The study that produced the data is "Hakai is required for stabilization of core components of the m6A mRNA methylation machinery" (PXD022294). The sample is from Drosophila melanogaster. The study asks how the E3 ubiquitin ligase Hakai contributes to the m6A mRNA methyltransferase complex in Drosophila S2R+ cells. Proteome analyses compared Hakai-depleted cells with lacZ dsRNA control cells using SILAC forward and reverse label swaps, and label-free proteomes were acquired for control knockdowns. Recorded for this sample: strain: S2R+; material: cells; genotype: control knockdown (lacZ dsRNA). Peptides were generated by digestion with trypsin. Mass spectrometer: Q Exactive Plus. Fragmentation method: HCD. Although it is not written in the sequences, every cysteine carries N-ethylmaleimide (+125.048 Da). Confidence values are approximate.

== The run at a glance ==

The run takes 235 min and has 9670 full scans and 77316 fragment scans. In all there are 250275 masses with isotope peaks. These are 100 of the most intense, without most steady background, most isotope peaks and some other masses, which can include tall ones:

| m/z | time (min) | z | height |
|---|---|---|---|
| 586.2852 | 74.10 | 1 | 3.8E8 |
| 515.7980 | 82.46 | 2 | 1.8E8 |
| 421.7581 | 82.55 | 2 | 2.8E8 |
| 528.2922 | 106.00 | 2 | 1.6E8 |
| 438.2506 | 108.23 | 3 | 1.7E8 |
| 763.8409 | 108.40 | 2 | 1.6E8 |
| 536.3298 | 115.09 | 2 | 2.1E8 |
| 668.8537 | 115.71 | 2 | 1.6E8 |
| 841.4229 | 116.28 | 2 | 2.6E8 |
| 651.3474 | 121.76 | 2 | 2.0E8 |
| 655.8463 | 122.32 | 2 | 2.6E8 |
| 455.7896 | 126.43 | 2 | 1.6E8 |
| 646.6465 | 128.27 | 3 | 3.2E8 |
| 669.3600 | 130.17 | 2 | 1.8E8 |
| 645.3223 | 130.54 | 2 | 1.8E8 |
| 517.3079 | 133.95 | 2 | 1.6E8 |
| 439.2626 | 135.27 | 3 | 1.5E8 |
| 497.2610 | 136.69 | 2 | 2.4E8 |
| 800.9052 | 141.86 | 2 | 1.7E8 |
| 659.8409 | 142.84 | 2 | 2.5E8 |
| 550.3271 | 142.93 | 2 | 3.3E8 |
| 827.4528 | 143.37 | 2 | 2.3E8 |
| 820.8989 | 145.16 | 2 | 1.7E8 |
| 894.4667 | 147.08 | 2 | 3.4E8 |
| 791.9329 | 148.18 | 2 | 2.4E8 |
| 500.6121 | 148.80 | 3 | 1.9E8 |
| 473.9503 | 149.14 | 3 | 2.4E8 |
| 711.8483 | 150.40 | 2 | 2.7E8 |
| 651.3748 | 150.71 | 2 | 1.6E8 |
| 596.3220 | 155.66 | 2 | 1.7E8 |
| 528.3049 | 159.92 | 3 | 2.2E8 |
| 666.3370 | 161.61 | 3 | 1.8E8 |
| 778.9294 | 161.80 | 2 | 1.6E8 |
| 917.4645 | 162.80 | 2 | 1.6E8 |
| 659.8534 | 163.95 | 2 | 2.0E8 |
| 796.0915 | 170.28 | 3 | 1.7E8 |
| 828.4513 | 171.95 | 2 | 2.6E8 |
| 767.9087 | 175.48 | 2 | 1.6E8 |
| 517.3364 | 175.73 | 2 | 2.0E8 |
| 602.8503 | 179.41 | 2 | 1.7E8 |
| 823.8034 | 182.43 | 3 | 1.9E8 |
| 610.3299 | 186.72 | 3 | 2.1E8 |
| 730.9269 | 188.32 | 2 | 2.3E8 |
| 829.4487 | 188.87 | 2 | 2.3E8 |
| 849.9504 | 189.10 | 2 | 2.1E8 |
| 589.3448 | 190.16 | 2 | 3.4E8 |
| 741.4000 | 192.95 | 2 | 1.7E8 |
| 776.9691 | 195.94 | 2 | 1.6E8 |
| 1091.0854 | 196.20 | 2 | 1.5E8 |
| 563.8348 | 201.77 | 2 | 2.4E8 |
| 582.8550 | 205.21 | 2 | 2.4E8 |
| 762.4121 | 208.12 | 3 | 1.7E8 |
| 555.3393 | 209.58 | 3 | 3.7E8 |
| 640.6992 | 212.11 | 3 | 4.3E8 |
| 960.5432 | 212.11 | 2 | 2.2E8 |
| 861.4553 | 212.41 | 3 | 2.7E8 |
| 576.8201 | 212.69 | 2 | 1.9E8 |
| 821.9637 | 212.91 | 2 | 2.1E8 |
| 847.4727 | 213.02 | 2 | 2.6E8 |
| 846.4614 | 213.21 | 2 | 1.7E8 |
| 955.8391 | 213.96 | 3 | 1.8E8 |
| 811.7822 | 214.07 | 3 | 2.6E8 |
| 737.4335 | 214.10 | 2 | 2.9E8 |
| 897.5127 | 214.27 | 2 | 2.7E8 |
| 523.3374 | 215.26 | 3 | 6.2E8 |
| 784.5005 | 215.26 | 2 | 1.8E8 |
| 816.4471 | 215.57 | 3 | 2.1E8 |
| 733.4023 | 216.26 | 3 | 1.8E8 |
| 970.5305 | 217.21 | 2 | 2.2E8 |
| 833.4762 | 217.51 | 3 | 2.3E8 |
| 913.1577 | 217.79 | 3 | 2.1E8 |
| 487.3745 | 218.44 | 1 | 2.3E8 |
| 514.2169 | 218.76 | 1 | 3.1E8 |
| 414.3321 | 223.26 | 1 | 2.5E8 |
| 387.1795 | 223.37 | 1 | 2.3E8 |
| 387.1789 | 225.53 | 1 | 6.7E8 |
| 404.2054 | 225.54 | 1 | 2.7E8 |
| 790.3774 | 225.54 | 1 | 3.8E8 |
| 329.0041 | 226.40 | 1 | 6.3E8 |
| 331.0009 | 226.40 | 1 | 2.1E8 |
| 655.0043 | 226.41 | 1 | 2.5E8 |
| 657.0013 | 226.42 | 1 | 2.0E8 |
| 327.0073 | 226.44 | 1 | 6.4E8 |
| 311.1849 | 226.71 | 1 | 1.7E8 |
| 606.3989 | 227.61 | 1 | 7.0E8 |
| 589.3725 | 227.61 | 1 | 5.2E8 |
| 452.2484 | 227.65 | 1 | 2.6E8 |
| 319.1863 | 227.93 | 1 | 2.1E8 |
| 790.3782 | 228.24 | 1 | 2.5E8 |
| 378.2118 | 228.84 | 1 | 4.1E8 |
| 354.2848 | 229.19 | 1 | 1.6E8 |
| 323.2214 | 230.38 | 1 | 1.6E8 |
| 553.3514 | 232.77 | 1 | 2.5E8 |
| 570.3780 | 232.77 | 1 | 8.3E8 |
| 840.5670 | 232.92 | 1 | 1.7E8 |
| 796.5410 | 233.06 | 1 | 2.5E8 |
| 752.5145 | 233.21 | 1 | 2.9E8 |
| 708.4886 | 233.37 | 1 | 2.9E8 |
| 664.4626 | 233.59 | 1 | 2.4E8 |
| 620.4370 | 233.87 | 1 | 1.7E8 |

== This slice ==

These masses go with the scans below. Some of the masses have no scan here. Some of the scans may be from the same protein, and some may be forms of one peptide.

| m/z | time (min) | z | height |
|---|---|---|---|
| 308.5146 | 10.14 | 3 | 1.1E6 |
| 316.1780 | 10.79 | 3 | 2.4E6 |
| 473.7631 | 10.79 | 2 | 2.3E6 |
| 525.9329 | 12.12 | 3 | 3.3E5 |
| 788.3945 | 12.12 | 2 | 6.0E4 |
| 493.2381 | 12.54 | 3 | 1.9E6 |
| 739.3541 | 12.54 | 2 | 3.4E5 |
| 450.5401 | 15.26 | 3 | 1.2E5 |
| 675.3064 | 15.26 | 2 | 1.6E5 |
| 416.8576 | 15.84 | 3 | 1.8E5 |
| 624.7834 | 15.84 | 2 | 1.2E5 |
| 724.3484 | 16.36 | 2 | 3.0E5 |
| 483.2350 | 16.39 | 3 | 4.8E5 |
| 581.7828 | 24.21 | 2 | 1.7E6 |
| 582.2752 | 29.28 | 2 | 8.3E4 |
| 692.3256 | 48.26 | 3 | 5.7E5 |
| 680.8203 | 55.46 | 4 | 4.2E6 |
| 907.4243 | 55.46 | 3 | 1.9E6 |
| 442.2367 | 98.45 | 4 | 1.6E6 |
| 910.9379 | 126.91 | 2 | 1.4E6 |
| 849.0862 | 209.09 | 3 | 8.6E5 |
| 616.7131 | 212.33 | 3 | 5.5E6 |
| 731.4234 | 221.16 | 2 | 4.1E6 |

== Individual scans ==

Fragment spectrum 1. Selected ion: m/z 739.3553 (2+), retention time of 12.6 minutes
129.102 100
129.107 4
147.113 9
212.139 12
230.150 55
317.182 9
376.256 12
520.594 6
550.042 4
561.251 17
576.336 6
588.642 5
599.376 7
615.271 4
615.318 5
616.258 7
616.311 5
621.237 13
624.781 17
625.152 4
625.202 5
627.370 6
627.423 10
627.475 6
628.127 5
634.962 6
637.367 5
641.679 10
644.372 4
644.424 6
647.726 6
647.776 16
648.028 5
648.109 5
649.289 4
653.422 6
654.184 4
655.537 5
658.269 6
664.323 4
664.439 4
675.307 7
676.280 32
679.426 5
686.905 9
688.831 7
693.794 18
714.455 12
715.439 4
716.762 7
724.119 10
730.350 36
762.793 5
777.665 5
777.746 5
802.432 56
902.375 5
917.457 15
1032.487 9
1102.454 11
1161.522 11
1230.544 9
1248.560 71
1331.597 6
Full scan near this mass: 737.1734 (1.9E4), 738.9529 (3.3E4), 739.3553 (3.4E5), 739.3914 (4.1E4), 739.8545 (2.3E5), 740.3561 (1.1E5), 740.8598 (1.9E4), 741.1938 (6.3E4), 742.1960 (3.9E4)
Best hit: TKSEDDPEAETKK (very high)
Protein: Serine/threonine-protein phosphatase 4 regulatory subunit 2 (PPP4R2r, Q9W2U4)
Peak labels: 147.113 y1, 376.256 y3, 576.336 y5, 802.432 y7, 917.457 y8, 1032.487 y9, 1161.522 y10, 1248.560 y11, 624.781 y11²⁺, 688.831 y12²⁺, 230.150 b2, 317.182 b3, 561.251 b5, 676.280 b6, 902.375 b8, 1102.454 b10, 1331.597 b12, 129.102 y1-H2O, 1230.544 y11-H2O, 212.139 b2-H2O, 658.269 b6-H2O, 730.350 precursor-H2O²⁺

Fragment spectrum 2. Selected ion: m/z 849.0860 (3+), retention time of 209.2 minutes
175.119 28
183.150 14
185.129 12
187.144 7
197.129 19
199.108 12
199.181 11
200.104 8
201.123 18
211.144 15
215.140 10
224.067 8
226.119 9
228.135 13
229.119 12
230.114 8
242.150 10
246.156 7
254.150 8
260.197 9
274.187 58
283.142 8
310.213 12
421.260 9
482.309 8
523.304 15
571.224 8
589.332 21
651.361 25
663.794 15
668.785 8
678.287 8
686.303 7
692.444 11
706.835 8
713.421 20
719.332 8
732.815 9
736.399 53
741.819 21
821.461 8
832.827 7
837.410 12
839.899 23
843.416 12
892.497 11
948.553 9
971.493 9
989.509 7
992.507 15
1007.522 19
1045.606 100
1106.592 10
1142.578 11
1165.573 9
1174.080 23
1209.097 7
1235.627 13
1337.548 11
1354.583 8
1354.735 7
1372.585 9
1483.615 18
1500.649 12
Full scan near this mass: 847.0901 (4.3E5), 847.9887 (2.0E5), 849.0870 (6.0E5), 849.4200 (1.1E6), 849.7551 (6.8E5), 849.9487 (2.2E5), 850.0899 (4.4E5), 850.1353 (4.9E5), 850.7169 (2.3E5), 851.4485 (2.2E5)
Best hit: QAEESTFHCLTQPVLFTVDVR (high)
Protein: LD41005p (TAF1C-like, Q9W2G5)
Peak labels: 175.119 y1, 274.187 y2, 589.332 y5, 736.399 y6, 948.553 y8, 1045.606 y9, 523.304 y9²⁺, 1209.097 y20²⁺, 200.104 b2, 1372.585 b11, 1500.649 b12, 992.507 y16-NH3²⁺, 1354.583 b11-H2O, 678.287 b11-NH3²⁺, 1483.615 b12-NH3, 741.819 b12-H2O²⁺, 843.416 precursor-NH3³⁺, 187.144 internal-LT-CO, 197.129 internal-PV, 201.123 internal-TV, 215.140 internal-LT, 226.119 internal-QP, 230.114 internal-TQ, 310.213 internal-PVL

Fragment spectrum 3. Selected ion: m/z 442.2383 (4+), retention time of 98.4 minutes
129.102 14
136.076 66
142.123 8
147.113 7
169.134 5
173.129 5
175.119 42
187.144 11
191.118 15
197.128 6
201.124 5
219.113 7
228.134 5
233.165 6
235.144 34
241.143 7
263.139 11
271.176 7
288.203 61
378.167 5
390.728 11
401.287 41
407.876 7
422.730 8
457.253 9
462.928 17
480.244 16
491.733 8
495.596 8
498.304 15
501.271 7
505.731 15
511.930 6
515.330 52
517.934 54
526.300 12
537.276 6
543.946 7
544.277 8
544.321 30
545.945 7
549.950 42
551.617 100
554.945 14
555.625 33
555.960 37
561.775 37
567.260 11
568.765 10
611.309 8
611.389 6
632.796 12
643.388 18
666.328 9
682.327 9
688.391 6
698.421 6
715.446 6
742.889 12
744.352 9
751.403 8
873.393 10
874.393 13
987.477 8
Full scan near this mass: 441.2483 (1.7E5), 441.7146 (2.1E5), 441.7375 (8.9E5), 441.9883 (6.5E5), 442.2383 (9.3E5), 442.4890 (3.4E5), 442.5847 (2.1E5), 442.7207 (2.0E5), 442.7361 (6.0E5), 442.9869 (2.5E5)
Best hit: LTLRDEEEHVQQIR (moderate)
Protein: LD41005p (TAF1C-like, Q9W2G5), if the peptide is right
Peak labels: 175.119 y1, 288.203 y2, 544.321 y4, 643.388 y5, 390.728 y6²⁺, 480.244 y11³⁺, 517.934 y12³⁺, 551.617 y13³⁺, 271.176 y2-NH3, 632.796 y10-H2O²⁺, 197.128 b2-H2O, 187.144 a2

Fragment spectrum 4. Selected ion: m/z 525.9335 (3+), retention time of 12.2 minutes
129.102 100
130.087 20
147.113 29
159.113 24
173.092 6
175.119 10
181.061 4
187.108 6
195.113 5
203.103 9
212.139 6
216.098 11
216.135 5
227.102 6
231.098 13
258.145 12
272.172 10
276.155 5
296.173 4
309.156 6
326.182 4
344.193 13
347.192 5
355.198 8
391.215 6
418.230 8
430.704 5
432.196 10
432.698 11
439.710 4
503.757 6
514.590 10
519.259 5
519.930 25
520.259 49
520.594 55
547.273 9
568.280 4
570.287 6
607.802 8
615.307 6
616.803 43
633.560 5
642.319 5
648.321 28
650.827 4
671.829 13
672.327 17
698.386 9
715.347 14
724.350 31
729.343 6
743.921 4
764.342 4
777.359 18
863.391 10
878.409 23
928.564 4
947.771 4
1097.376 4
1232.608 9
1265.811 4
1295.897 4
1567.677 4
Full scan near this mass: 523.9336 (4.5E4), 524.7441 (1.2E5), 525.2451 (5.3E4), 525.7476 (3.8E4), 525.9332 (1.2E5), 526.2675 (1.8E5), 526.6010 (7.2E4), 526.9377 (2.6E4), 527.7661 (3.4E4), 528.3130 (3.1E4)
Best hit: KSQPEKTETEAAEK (very high)
Protein: Serine/threonine-protein phosphatase 4 regulatory subunit 2 (PPP4R2r, Q9W2U4)
Peak labels: 147.113 y1, 276.155 y2, 347.192 y3, 418.230 y4, 547.273 y5, 648.321 y6, 777.359 y7, 878.409 y8, 439.710 y8²⁺, 503.757 y9²⁺, 568.280 y10²⁺, 1232.608 y11, 616.803 y11²⁺, 724.350 y13²⁺, 216.135 b2, 344.193 b3, 570.287 b5, 698.386 b6, 615.307 b11²⁺, 650.827 b12²⁺, 715.347 b13²⁺, 129.102 y1-H2O, 130.087 y1-NH3, 258.145 y2-H2O, 430.704 y8-H2O²⁺, 607.802 y11-H2O²⁺, 671.829 y12-H2O²⁺, 672.327 y12-NH3²⁺, 326.182 b3-H2O, 391.215 b7-H2O²⁺, 642.319 b12-NH3²⁺, 519.930 precursor-H2O³⁺, 520.259 precursor-NH3³⁺, 203.103 internal-TE-CO, 216.098 internal-SQ, 227.102 internal-PE, 231.098 internal-TE, 355.198 internal-PEK, 520.594 precursor-NH3³⁺ 13C

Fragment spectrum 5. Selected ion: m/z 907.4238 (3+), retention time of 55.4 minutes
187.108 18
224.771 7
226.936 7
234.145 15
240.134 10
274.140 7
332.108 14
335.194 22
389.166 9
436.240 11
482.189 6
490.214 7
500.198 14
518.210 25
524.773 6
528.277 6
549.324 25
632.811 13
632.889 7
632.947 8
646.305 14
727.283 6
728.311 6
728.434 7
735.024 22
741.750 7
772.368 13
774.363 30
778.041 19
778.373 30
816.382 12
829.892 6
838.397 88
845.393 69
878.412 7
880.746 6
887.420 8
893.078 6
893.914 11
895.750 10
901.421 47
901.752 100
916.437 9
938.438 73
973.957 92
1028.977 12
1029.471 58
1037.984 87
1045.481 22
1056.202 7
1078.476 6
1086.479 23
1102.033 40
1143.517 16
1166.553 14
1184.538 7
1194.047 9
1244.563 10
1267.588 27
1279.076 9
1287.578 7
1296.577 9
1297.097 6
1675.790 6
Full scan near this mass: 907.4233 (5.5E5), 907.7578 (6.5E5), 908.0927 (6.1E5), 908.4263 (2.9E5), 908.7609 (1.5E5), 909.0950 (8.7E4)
Best hit: SVSDEKQAAEPNAESENRNDLTTSK (very high)
Protein: Serine/threonine-protein phosphatase 4 regulatory subunit 2 (PPP4R2r, Q9W2U4)
Peak labels: 234.145 y2, 335.194 y3, 436.240 y4, 549.324 y5, 524.773 y9²⁺, 632.811 y11²⁺, 1675.790 y15, 838.397 y15²⁺, 938.438 y17²⁺, 973.957 y18²⁺, 1037.984 y19²⁺, 1102.033 y20²⁺, 1166.553 y21²⁺, 816.382 y22³⁺, 1267.588 y23²⁺, 878.412 y24³⁺, 187.108 b2, 274.140 b3, 389.166 b4, 518.210 b5, 646.305 b6, 774.363 b7, 845.393 b8, 916.437 b9, 1045.481 b10, 1086.479 b20²⁺, 1287.578 b24²⁺, 829.892 y15-NH3²⁺, 893.914 y16-H2O²⁺, 1029.471 y19-NH3²⁺, 500.198 b5-H2O, 1184.538 b22-H2O²⁺, 1279.076 b24-NH3²⁺, 490.214 a5, 901.421 precursor-H2O³⁺, 901.752 precursor-NH3³⁺, 332.108 internal-SDE

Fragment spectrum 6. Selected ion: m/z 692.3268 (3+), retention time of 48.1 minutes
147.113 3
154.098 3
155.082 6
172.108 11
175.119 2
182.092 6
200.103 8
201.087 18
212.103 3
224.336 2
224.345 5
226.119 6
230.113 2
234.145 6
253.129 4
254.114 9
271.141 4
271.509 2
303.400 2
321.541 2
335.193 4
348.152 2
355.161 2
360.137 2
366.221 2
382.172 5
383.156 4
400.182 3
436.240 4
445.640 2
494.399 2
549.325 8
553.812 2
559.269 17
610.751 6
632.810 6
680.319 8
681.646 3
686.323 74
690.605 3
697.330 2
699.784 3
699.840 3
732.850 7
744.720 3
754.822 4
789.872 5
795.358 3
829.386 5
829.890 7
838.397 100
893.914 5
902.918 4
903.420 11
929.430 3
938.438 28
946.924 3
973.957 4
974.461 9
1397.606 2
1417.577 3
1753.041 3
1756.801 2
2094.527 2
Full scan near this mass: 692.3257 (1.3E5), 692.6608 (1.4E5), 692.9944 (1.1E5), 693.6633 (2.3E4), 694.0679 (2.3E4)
Relative to scan 5, this peptide measures about 645.29 Da lighter. The peaks in common include that scan's y2, y3, y4, y5, y11²⁺, y15²⁺, y17²⁺ and y18²⁺. Moved by the same mass: that scan's b8 to 200.103 (b2 here), b9 to 271.141 (b3 here), b10 to 400.182 (b4 here).
Best hit: QAAEPNAESENRNDLTTSK (very high)
Protein: Serine/threonine-protein phosphatase 4 regulatory subunit 2 (PPP4R2r, Q9W2U4)
Peak labels: 147.113 y1, 234.145 y2, 335.193 y3, 436.240 y4, 549.325 y5, 632.810 y11²⁺, 697.330 y12²⁺, 732.850 y13²⁺, 789.872 y14²⁺, 838.397 y15²⁺, 902.918 y16²⁺, 938.438 y17²⁺, 973.957 y18²⁺, 200.103 b2, 271.141 b3, 400.182 b4, 829.386 y15-H2O²⁺, 829.890 y15-NH3²⁺, 893.914 y16-H2O²⁺, 929.430 y17-H2O²⁺, 182.092 b2-H2O, 253.129 b3-H2O, 254.114 b3-NH3, 382.172 b4-H2O, 383.156 b4-NH3, 754.822 b14-H2O²⁺, 172.108 a2, 686.323 precursor-H2O³⁺, 201.087 internal-AE, 212.103 internal-PN

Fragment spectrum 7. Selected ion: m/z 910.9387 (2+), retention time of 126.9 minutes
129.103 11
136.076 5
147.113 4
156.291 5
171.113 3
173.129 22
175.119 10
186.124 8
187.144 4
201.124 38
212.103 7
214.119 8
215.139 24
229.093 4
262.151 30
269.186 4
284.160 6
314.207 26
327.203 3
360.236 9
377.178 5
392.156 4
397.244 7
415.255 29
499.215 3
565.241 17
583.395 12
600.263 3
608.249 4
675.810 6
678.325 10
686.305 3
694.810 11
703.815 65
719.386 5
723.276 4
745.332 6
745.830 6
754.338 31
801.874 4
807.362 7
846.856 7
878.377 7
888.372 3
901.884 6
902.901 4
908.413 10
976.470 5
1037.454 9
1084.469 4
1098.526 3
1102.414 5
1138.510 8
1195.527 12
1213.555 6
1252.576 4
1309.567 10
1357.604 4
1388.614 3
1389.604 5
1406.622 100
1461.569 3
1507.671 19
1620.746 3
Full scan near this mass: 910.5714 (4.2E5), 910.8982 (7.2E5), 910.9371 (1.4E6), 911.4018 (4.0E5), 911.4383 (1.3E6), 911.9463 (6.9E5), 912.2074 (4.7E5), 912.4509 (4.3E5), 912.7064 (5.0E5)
Best hit: none found

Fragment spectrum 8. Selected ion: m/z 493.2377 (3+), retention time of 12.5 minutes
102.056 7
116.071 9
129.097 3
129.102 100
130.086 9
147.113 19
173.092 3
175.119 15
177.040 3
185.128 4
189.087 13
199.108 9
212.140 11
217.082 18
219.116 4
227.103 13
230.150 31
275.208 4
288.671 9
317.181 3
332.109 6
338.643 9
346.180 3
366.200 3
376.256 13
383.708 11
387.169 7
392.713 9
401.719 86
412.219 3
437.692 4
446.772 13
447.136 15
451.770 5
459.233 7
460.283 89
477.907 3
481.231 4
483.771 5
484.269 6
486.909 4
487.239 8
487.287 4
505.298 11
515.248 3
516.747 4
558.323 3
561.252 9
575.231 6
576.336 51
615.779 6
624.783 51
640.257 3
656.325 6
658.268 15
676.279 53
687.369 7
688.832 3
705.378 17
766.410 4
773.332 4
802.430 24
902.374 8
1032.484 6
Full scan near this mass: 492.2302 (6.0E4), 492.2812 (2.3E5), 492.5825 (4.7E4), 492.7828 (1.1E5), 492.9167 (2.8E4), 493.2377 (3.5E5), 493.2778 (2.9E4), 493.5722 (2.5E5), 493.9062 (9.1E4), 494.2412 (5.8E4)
Same neutral mass as scan 1, in a different charge state and at about the same time. The peaks in common include scan 1's b8, y1, y3, y5, y7, y9, y11²⁺ and y12²⁺.
Best hit: TKSEDDPEAETKK (very high)
Protein: Serine/threonine-protein phosphatase 4 regulatory subunit 2 (PPP4R2r, Q9W2U4)
Peak labels: 147.113 y1, 275.208 y2, 376.256 y3, 505.298 y4, 576.336 y5, 288.671 y5²⁺, 705.378 y6, 802.430 y7, 401.719 y7²⁺, 459.233 y8²⁺, 1032.484 y9, 516.747 y9²⁺, 624.783 y11²⁺, 688.832 y12²⁺, 230.150 b2, 317.181 b3, 561.252 b5, 676.279 b6, 338.643 b6²⁺, 773.332 b7, 387.169 b7²⁺, 902.374 b8, 129.102 y1-H2O, 130.086 y1-NH3, 487.287 y4-H2O, 558.323 y5-H2O, 687.369 y6-H2O, 392.713 y7-H2O²⁺, 615.779 y11-H2O²⁺, 212.140 b2-H2O, 658.268 b6-H2O, 487.239 precursor-H2O³⁺, 189.087 internal-SE-CO, 199.108 internal-PE-CO, 217.082 internal-SE, 227.103 internal-PE, 332.109 internal-SED, 447.136 internal-SEDD, 656.325 internal-PEAETK, 102.056 imm. E

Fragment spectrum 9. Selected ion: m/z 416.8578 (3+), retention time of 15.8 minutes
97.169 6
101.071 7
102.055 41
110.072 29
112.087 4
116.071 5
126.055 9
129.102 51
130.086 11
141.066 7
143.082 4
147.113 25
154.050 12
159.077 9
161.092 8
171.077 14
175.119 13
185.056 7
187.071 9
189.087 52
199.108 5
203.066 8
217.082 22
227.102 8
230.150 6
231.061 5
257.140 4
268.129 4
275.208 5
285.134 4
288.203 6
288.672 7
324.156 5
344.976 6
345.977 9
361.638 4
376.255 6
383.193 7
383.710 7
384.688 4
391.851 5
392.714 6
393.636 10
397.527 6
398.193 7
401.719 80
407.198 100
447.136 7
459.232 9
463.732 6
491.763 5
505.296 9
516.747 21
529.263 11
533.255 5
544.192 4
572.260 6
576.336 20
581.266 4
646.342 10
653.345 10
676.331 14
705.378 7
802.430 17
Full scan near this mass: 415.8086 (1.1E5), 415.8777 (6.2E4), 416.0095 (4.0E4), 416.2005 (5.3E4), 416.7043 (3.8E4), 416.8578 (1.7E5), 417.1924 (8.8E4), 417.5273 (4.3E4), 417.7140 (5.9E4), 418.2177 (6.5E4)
Compared with scan 8, the neutral mass is about 229.14 Da lighter. The peaks in common include scan 8's y4, y5, y5²⁺, y6, y7, y7²⁺, y8²⁺ and y9²⁺. Shifted by that mass: that scan's b6 to 447.136 (b4 here), b7 to 544.192 (b5 here).
Best hit: SEDDPEAETKK (very high)
Protein: Serine/threonine-protein phosphatase 4 regulatory subunit 2 (PPP4R2r, Q9W2U4)
Peak labels: 147.113 y1, 275.208 y2, 376.255 y3, 505.296 y4, 576.336 y5, 288.672 y5²⁺, 705.378 y6, 802.430 y7, 401.719 y7²⁺, 459.232 y8²⁺, 516.747 y9²⁺, 581.266 y10²⁺, 217.082 b2, 447.136 b4, 544.192 b5, 129.102 y1-H2O, 130.086 y1-NH3, 392.714 y7-H2O²⁺, 572.260 y10-H2O²⁺, 189.087 a2, 102.055 imm. E

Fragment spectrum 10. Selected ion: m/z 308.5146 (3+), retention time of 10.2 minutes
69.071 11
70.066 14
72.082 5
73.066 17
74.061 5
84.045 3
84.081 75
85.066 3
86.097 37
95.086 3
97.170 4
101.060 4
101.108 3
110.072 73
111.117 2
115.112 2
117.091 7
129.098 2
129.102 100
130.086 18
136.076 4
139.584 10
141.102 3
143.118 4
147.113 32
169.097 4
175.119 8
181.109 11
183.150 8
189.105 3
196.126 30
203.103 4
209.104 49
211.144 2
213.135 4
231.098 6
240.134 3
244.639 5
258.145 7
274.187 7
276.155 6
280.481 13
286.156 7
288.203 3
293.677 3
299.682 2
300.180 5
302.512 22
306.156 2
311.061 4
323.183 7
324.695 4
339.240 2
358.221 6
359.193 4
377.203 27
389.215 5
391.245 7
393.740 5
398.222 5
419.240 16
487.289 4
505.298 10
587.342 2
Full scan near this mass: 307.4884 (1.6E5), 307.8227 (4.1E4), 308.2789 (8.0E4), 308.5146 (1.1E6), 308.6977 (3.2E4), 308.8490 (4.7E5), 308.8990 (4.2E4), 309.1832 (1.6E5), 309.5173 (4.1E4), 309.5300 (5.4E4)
Best hit: HAPIKTEK (very high)
Protein: Serine/threonine-protein phosphatase 4 regulatory subunit 2 (PPP4R2r, Q9W2U4)
Peak labels: 147.113 y1, 74.061 y1²⁺, 276.155 y2, 377.203 y3, 189.105 y3²⁺, 505.298 y4, 358.221 y6²⁺, 393.740 y7²⁺, 209.104 b2, 306.156 b3, 419.240 b4, 324.695 b6²⁺, 389.215 b7²⁺, 129.102 y1-H2O, 130.086 y1-NH3, 258.145 y2-H2O, 359.193 y3-H2O, 487.289 y4-H2O, 244.639 y4-NH3²⁺, 181.109 a2, 391.245 a4, 302.512 precursor-H2O³⁺, 141.102 internal-AP-CO, 169.097 internal-AP, 183.150 internal-PI-CO, 203.103 internal-TE-CO, 211.144 internal-PI, 231.098 internal-TE, 339.240 internal-PIK, 70.066 imm. P, 84.045 imm. E-H2O, 84.081 imm. K-NH3, 86.097 imm. L/I, 101.108 imm. K, 110.072 imm. H

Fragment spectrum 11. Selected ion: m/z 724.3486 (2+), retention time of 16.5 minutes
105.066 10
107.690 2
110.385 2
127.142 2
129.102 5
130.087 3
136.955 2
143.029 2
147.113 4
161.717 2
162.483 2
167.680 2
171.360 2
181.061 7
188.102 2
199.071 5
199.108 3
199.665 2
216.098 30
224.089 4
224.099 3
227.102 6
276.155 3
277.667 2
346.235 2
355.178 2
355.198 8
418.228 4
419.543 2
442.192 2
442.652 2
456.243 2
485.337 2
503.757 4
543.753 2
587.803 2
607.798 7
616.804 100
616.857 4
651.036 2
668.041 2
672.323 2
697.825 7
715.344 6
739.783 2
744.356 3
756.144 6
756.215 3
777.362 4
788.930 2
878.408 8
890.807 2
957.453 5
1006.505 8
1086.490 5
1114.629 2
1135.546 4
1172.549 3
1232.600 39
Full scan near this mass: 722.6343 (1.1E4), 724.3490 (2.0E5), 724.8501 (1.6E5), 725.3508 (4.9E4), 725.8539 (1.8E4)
Compared with scan 4, the neutral mass is about 128.10 Da lighter. The peaks in common include that scan's y1, y2, y4, y7, y8, y9²⁺, y11 and y11²⁺. Shifted by that mass: that scan's b3 to 216.098 (b2 here), b5 to 442.192 (b4 here).
Best hit: SQPEKTETEAAEK (very high)
Protein: Serine/threonine-protein phosphatase 4 regulatory subunit 2 (PPP4R2r, Q9W2U4)
Peak labels: 147.113 y1, 276.155 y2, 418.228 y4, 777.362 y7, 878.408 y8, 1006.505 y9, 503.757 y9²⁺, 1135.546 y10, 1232.600 y11, 616.804 y11²⁺, 216.098 b2, 442.192 b4, 1172.549 b11, 129.102 y1-H2O, 130.087 y1-NH3, 607.798 y11-H2O²⁺, 672.323 y12-NH3²⁺, 199.071 b2-NH3, 188.102 a2, 715.344 precursor-H2O²⁺, 199.108 internal-PE-CO, 227.102 internal-PE, 355.198 internal-PEK, 456.243 internal-PEKT

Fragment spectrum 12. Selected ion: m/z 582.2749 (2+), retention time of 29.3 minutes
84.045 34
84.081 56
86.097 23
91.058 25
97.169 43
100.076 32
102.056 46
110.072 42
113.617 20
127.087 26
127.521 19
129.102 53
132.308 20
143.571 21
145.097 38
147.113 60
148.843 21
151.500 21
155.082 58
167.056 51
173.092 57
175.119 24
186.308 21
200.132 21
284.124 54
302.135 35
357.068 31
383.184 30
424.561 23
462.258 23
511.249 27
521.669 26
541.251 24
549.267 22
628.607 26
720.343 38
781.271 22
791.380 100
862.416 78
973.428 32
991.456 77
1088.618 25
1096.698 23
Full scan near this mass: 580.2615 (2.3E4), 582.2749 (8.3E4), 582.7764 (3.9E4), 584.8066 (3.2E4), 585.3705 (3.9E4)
Best hit: ATEAAQ[Deamidated]ESVEK (very high)
Protein: Serine/threonine-protein phosphatase 4 regulatory subunit 2 (PPP4R2r, Q9W2U4)
Peak labels: 147.113 y1, 462.258 y4, 720.343 y6, 791.380 y7, 862.416 y8, 991.456 y9, 173.092 b2, 302.135 b3, 129.102 y1-H2O, 155.082 b2-H2O, 284.124 b3-H2O, 145.097 a2, 84.045 imm. E-H2O, 84.081 imm. K-NH3, 102.056 imm. E

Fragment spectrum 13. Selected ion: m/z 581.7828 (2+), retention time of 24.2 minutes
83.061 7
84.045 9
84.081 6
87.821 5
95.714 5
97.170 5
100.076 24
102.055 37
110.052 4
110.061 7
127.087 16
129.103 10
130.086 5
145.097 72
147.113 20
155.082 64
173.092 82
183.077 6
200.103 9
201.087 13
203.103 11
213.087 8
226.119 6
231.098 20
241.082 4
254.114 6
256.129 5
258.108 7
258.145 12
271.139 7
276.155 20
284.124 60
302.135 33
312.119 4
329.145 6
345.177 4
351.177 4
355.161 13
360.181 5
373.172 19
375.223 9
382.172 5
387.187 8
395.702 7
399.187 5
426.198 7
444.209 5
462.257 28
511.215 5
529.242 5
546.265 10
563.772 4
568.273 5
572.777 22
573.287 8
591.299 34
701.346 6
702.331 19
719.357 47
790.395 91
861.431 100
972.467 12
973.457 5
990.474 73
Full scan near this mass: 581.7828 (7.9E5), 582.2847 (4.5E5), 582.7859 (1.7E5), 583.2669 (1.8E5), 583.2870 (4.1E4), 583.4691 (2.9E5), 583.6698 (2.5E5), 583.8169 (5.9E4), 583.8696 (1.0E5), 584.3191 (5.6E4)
Against scan 12, this peptide measures about 0.98 Da lighter. Recurring here: that scan's b2, b3, y1 and y4. Shifted by that mass: that scan's y6 to 719.357, y7 to 790.395, y8 to 861.431, y9 to 990.474.
Best hit: ATEAAQESVEK (very high)
Protein: Serine/threonine-protein phosphatase 4 regulatory subunit 2 (PPP4R2r, Q9W2U4)
Peak labels: 147.113 y1, 276.155 y2, 375.223 y3, 462.257 y4, 591.299 y5, 719.357 y6, 360.181 y6²⁺, 790.395 y7, 395.702 y7²⁺, 861.431 y8, 990.474 y9, 546.265 y10²⁺, 173.092 b2, 302.135 b3, 373.172 b4, 444.209 b5, 129.103 y1-H2O, 130.086 y1-NH3, 258.145 y2-H2O, 573.287 y5-H2O, 701.346 y6-H2O, 702.331 y6-NH3, 351.177 y6-H2O²⁺, 387.187 y7-NH3²⁺, 972.467 y9-H2O, 155.082 b2-H2O, 284.124 b3-H2O, 355.161 b4-H2O, 426.198 b5-H2O, 145.097 a2, 345.177 a4, 572.777 precursor-H2O²⁺, 183.077 internal-EA-H2O, 200.103 internal-AQ, 201.087 internal-EA, 203.103 internal-TE-CO, 213.087 internal-TE-H2O, 231.098 internal-TE, 258.108 internal-QE, 271.139 internal-AAQ, 329.145 internal-AQE, 84.045 imm. E-H2O, 84.081 imm. K-NH3, 102.055 imm. E

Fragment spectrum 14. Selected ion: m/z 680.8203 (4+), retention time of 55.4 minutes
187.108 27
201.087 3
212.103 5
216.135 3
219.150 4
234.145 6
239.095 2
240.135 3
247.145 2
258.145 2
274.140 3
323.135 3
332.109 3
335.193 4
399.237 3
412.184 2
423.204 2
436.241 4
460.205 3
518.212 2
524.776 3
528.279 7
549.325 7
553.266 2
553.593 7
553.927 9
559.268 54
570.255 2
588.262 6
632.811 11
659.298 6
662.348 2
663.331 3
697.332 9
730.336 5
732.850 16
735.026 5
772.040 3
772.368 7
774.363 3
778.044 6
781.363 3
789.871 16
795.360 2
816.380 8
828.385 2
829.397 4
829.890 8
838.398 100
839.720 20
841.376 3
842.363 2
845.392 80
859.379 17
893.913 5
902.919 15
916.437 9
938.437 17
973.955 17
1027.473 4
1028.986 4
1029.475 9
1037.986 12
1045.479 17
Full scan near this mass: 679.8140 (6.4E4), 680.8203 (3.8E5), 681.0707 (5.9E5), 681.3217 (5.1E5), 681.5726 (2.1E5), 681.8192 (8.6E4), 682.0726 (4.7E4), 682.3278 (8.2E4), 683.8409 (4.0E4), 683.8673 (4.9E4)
Same neutral mass as scan 5, at another charge and at about the same time. The peaks in common include scan 5's y5, y9²⁺, y11²⁺, y15²⁺, y17²⁺, y18²⁺, y19²⁺ and y22³⁺.
Best hit: SVSDEKQAAEPNAESENRNDLTTSK (very high)
Protein: Serine/threonine-protein phosphatase 4 regulatory subunit 2 (PPP4R2r, Q9W2U4)
Peak labels: 234.145 y2, 335.193 y3, 436.241 y4, 549.325 y5, 524.776 y9²⁺, 632.811 y11²⁺, 697.332 y12²⁺, 732.850 y13²⁺, 789.871 y14²⁺, 838.398 y15²⁺, 559.268 y15³⁺, 902.919 y16²⁺, 938.437 y17²⁺, 973.955 y18²⁺, 1037.986 y19²⁺, 735.026 y20³⁺, 778.044 y21³⁺, 816.380 y22³⁺, 187.108 b2, 274.140 b3, 518.212 b5, 774.363 b7, 845.392 b8, 423.204 b8²⁺, 916.437 b9, 1045.479 b10, 216.135 y2-H2O, 781.363 y14-NH3²⁺, 829.397 y15-H2O²⁺, 829.890 y15-NH3²⁺, 893.913 y16-H2O²⁺, 1028.986 y19-H2O²⁺, 1029.475 y19-NH3²⁺, 1027.473 b10-H2O, 201.087 internal-AE, 212.103 internal-PN, 240.135 internal-EK-H2O, 258.145 internal-EK, 332.109 internal-SDE, 399.237 internal-KQAA, 412.184 internal-AEPN, 460.205 internal-SDEK

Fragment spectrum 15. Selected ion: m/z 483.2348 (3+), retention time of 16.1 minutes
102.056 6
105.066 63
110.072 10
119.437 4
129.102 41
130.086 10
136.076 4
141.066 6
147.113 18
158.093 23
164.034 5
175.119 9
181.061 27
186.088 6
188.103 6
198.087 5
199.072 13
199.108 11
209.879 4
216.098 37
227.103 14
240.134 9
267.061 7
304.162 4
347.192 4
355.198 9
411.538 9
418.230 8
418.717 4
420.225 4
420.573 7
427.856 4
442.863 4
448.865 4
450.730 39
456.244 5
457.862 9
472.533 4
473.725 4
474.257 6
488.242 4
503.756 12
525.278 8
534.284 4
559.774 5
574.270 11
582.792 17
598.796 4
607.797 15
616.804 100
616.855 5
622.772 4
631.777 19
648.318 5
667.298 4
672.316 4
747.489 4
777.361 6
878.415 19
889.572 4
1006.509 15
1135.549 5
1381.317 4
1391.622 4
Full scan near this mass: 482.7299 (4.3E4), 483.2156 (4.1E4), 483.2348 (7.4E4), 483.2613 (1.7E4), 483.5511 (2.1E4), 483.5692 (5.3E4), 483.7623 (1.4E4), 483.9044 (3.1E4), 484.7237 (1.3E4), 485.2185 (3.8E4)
Same neutral mass as scan 11, in a different charge state and at about the same time. Recurring here: scan 11's y1, y4, y7, y8, y9, y9²⁺, y10 and y11²⁺.
Best hit: SQPEKTETEAAEK (very high)
Protein: Serine/threonine-protein phosphatase 4 regulatory subunit 2 (PPP4R2r, Q9W2U4)
Peak labels: 147.113 y1, 347.192 y3, 418.230 y4, 648.318 y6, 777.361 y7, 878.415 y8, 1006.509 y9, 503.756 y9²⁺, 1135.549 y10, 616.804 y11²⁺, 411.538 y11³⁺, 216.098 b2, 129.102 y1-H2O, 130.086 y1-NH3, 607.797 y11-H2O²⁺, 672.316 y12-NH3²⁺, 198.087 b2-H2O, 199.072 b2-NH3, 188.103 a2, 355.198 internal-PEK, 456.244 internal-PEKT, 102.056 imm. E

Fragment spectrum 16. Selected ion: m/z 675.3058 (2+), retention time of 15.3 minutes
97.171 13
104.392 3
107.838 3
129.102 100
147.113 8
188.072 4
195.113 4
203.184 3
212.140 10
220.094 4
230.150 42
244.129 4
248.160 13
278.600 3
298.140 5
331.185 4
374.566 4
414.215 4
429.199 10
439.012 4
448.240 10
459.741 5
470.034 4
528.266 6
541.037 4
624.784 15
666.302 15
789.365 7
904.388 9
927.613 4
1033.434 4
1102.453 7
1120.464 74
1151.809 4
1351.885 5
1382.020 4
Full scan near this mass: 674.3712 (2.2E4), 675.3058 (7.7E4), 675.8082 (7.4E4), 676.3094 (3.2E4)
Against scan 8, the neutral mass is about 128.09 Da lighter. Shared peaks include scan 8's b2 and y1. Moved by the same mass, divided by the ion's charge: scan 8's y3 to 248.160 (y2 here), y5 to 448.240 (y4 here), y9 to 904.388 (y8 here), y12²⁺ to 624.784 (y11²⁺ here).
Best hit: TKSEDDPEAETK (very high)
Protein: Serine/threonine-protein phosphatase 4 regulatory subunit 2 (PPP4R2r, Q9W2U4)
Peak labels: 147.113 y1, 248.160 y2, 448.240 y4, 789.365 y7, 904.388 y8, 1033.434 y9, 1120.464 y10, 624.784 y11²⁺, 230.150 b2, 1102.453 b10, 129.102 y1-H2O, 212.140 b2-H2O, 429.199 b4-NH3, 666.302 precursor-H2O²⁺, 298.140 internal-PEA

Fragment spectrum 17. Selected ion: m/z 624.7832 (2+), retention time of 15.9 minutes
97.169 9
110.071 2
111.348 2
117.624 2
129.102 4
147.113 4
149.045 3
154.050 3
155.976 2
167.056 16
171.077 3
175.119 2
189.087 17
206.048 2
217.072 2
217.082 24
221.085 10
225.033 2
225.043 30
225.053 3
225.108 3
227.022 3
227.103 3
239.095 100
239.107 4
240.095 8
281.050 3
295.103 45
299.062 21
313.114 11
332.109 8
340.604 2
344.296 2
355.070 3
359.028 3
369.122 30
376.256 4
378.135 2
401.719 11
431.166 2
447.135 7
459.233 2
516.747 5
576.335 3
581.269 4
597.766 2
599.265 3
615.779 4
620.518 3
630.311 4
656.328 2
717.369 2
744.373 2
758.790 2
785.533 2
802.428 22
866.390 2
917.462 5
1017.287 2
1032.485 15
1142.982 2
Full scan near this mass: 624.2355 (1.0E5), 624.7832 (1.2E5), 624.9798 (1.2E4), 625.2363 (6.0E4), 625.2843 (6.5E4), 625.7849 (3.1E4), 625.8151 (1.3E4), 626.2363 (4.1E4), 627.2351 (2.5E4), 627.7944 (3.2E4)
Same neutral mass as scan 9, in a different charge state and at about the same time. Shared peaks include scan 9's y1, y3, y5, y7, y7²⁺, y8²⁺, y9²⁺ and y10²⁺.
Best hit: SEDDPEAETKK (very high)
Protein: Serine/threonine-protein phosphatase 4 regulatory subunit 2 (PPP4R2r, Q9W2U4)
Peak labels: 147.113 y1, 376.256 y3, 576.335 y5, 802.428 y7, 401.719 y7²⁺, 917.462 y8, 459.233 y8²⁺, 1032.485 y9, 516.747 y9²⁺, 581.269 y10²⁺, 217.082 b2, 332.109 b3, 447.135 b4, 129.102 y1-H2O, 189.087 a2, 615.779 precursor-H2O²⁺, 656.328 internal-PEAETK

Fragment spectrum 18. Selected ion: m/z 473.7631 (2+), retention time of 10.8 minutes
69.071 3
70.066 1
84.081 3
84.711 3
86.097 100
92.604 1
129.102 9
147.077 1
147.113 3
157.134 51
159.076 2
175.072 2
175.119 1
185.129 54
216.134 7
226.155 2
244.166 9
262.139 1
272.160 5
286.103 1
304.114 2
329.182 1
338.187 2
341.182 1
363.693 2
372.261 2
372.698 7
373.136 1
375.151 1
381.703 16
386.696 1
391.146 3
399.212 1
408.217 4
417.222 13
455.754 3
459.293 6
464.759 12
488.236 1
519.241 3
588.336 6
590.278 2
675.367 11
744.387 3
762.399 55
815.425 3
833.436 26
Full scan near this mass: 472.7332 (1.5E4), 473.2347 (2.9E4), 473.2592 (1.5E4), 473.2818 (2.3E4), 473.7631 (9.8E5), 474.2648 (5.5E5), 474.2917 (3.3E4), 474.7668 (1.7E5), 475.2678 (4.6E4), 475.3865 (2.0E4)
Best hit: IASSESKPK (very high)
Protein: Serine/threonine-protein phosphatase 4 regulatory subunit 2 (PPP4R2r, Q9W2U4)
Peak labels: 147.113 y1, 244.166 y2, 372.261 y3, 459.293 y4, 588.336 y5, 675.367 y6, 338.187 y6²⁺, 762.399 y7, 381.703 y7²⁺, 833.436 y8, 417.222 y8²⁺, 185.129 b2, 272.160 b3, 488.236 b5, 129.102 y1-H2O, 226.155 y2-H2O, 329.182 y6-H2O²⁺, 744.387 y7-H2O, 372.698 y7-H2O²⁺, 815.425 y8-H2O, 408.217 y8-H2O²⁺, 341.182 b4-H2O, 157.134 a2, 464.759 precursor-H2O²⁺, 147.077 internal-SS-CO, 159.076 internal-AS, 175.072 internal-SS, 216.134 internal-SK, 286.103 internal-SSE-H2O, 304.114 internal-SSE, 375.151 internal-ASSE, 391.146 internal-SSES, 70.066 imm. P, 84.081 imm. K-NH3, 86.097 imm. L/I

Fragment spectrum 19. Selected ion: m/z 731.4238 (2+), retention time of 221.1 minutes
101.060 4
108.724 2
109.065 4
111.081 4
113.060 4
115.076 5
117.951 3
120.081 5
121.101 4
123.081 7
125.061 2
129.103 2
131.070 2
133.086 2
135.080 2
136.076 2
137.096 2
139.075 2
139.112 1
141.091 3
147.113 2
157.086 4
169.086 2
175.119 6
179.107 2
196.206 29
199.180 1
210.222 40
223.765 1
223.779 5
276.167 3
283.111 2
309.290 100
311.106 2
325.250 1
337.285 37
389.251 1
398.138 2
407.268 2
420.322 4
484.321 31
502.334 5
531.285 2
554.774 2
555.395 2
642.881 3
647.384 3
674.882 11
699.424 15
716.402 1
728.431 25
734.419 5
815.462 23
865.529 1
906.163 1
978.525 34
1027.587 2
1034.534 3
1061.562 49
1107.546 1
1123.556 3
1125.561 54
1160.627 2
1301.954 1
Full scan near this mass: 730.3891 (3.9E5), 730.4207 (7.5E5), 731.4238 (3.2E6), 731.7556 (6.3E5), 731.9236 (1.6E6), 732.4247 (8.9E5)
Best hit: not identified

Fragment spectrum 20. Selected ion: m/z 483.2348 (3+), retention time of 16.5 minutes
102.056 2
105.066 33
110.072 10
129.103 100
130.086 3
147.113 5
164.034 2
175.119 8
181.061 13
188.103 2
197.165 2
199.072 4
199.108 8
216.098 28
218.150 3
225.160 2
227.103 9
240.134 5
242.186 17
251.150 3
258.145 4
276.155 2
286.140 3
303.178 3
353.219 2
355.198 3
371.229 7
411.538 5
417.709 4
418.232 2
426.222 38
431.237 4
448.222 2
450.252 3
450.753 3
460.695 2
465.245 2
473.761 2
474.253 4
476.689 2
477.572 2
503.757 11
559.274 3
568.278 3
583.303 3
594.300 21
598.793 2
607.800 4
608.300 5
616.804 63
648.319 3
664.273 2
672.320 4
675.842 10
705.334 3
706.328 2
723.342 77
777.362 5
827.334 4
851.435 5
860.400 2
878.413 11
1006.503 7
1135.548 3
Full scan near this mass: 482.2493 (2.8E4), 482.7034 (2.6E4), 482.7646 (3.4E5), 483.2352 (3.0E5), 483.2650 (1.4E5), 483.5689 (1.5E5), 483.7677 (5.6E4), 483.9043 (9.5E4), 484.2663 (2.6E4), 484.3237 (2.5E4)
The same precursor as scan 15 and at about the same time. The peaks in common include scan 15's y6, y7, y8, y9, y9²⁺, y10, y11²⁺ and y11³⁺.
Best hit: SQPEKTETEAAEK (very high)
Protein: Serine/threonine-protein phosphatase 4 regulatory subunit 2 (PPP4R2r, Q9W2U4)
Peak labels: 147.113 y1, 276.155 y2, 418.232 y4, 648.319 y6, 777.362 y7, 878.413 y8, 1006.503 y9, 503.757 y9²⁺, 1135.548 y10, 568.278 y10²⁺, 616.804 y11²⁺, 411.538 y11³⁺, 216.098 b2, 129.103 y1-H2O, 130.086 y1-NH3, 258.145 y2-H2O, 860.400 y8-H2O, 559.274 y10-H2O²⁺, 607.800 y11-H2O²⁺, 672.320 y12-NH3²⁺, 199.072 b2-NH3, 188.103 a2, 355.198 internal-PEK, 102.056 imm. E, 608.300 y11-H2O²⁺ 13C
Looks chimeric with: LKEYQQR, charge 2, m/z 482.76; its peaks: 175.119 y1, 242.186 b2, 303.178 y2, 371.229 b3, 431.237 y3, 594.300 y4, 723.342 y5, 851.435 y6

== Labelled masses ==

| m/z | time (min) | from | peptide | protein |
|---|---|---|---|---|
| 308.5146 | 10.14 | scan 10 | HAPIKTEK | PPP4R2r |
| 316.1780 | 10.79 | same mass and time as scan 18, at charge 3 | IASSESKPK | PPP4R2r |
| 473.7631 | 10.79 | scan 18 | IASSESKPK | PPP4R2r |
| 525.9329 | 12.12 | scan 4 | KSQPEKTETEAAEK | PPP4R2r |
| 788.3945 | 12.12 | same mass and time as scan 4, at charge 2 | KSQPEKTETEAAEK | PPP4R2r |
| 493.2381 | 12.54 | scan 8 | TKSEDDPEAETKK | PPP4R2r |
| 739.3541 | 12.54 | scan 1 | TKSEDDPEAETKK | PPP4R2r |
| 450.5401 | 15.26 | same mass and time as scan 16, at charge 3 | TKSEDDPEAETK | PPP4R2r |
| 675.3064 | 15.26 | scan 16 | TKSEDDPEAETK | PPP4R2r |
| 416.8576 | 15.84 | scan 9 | SEDDPEAETKK | PPP4R2r |
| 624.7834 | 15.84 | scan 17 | SEDDPEAETKK | PPP4R2r |
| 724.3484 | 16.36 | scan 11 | SQPEKTETEAAEK | PPP4R2r |
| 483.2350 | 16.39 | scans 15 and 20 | SQPEKTETEAAEK | PPP4R2r |
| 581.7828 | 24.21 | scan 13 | ATEAAQESVEK | PPP4R2r |
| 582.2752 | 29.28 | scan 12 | ATEAAQ[Deamidated]ESVEK | PPP4R2r |
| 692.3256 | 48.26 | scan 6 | QAAEPNAESENRNDLTTSK | PPP4R2r |
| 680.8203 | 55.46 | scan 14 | SVSDEKQAAEPNAESENRNDLTTSK | PPP4R2r |
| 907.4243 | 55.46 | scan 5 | SVSDEKQAAEPNAESENRNDLTTSK | PPP4R2r |
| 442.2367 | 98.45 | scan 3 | LTLRDEEEHVQQIR (uncertain) | TAF1C-like, if the peptide is right |
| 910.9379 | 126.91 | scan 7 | unknown | - |
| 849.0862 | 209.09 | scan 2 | QAEESTFHCLTQPVLFTVDVR | TAF1C-like |
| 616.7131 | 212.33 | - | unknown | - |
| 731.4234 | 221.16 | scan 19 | unknown | - |

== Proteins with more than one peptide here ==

- Scans 1, 4, 5, 6, 8, 9, 10, 11, 12, 13, 14, 15, 16, 17, 18 and 20: 10 peptides of Serine/threonine-protein phosphatase 4 regulatory subunit 2 (PPP4R2r, Q9W2U4). These scans cover residues 390-397 and 420-490 of its 609 residues.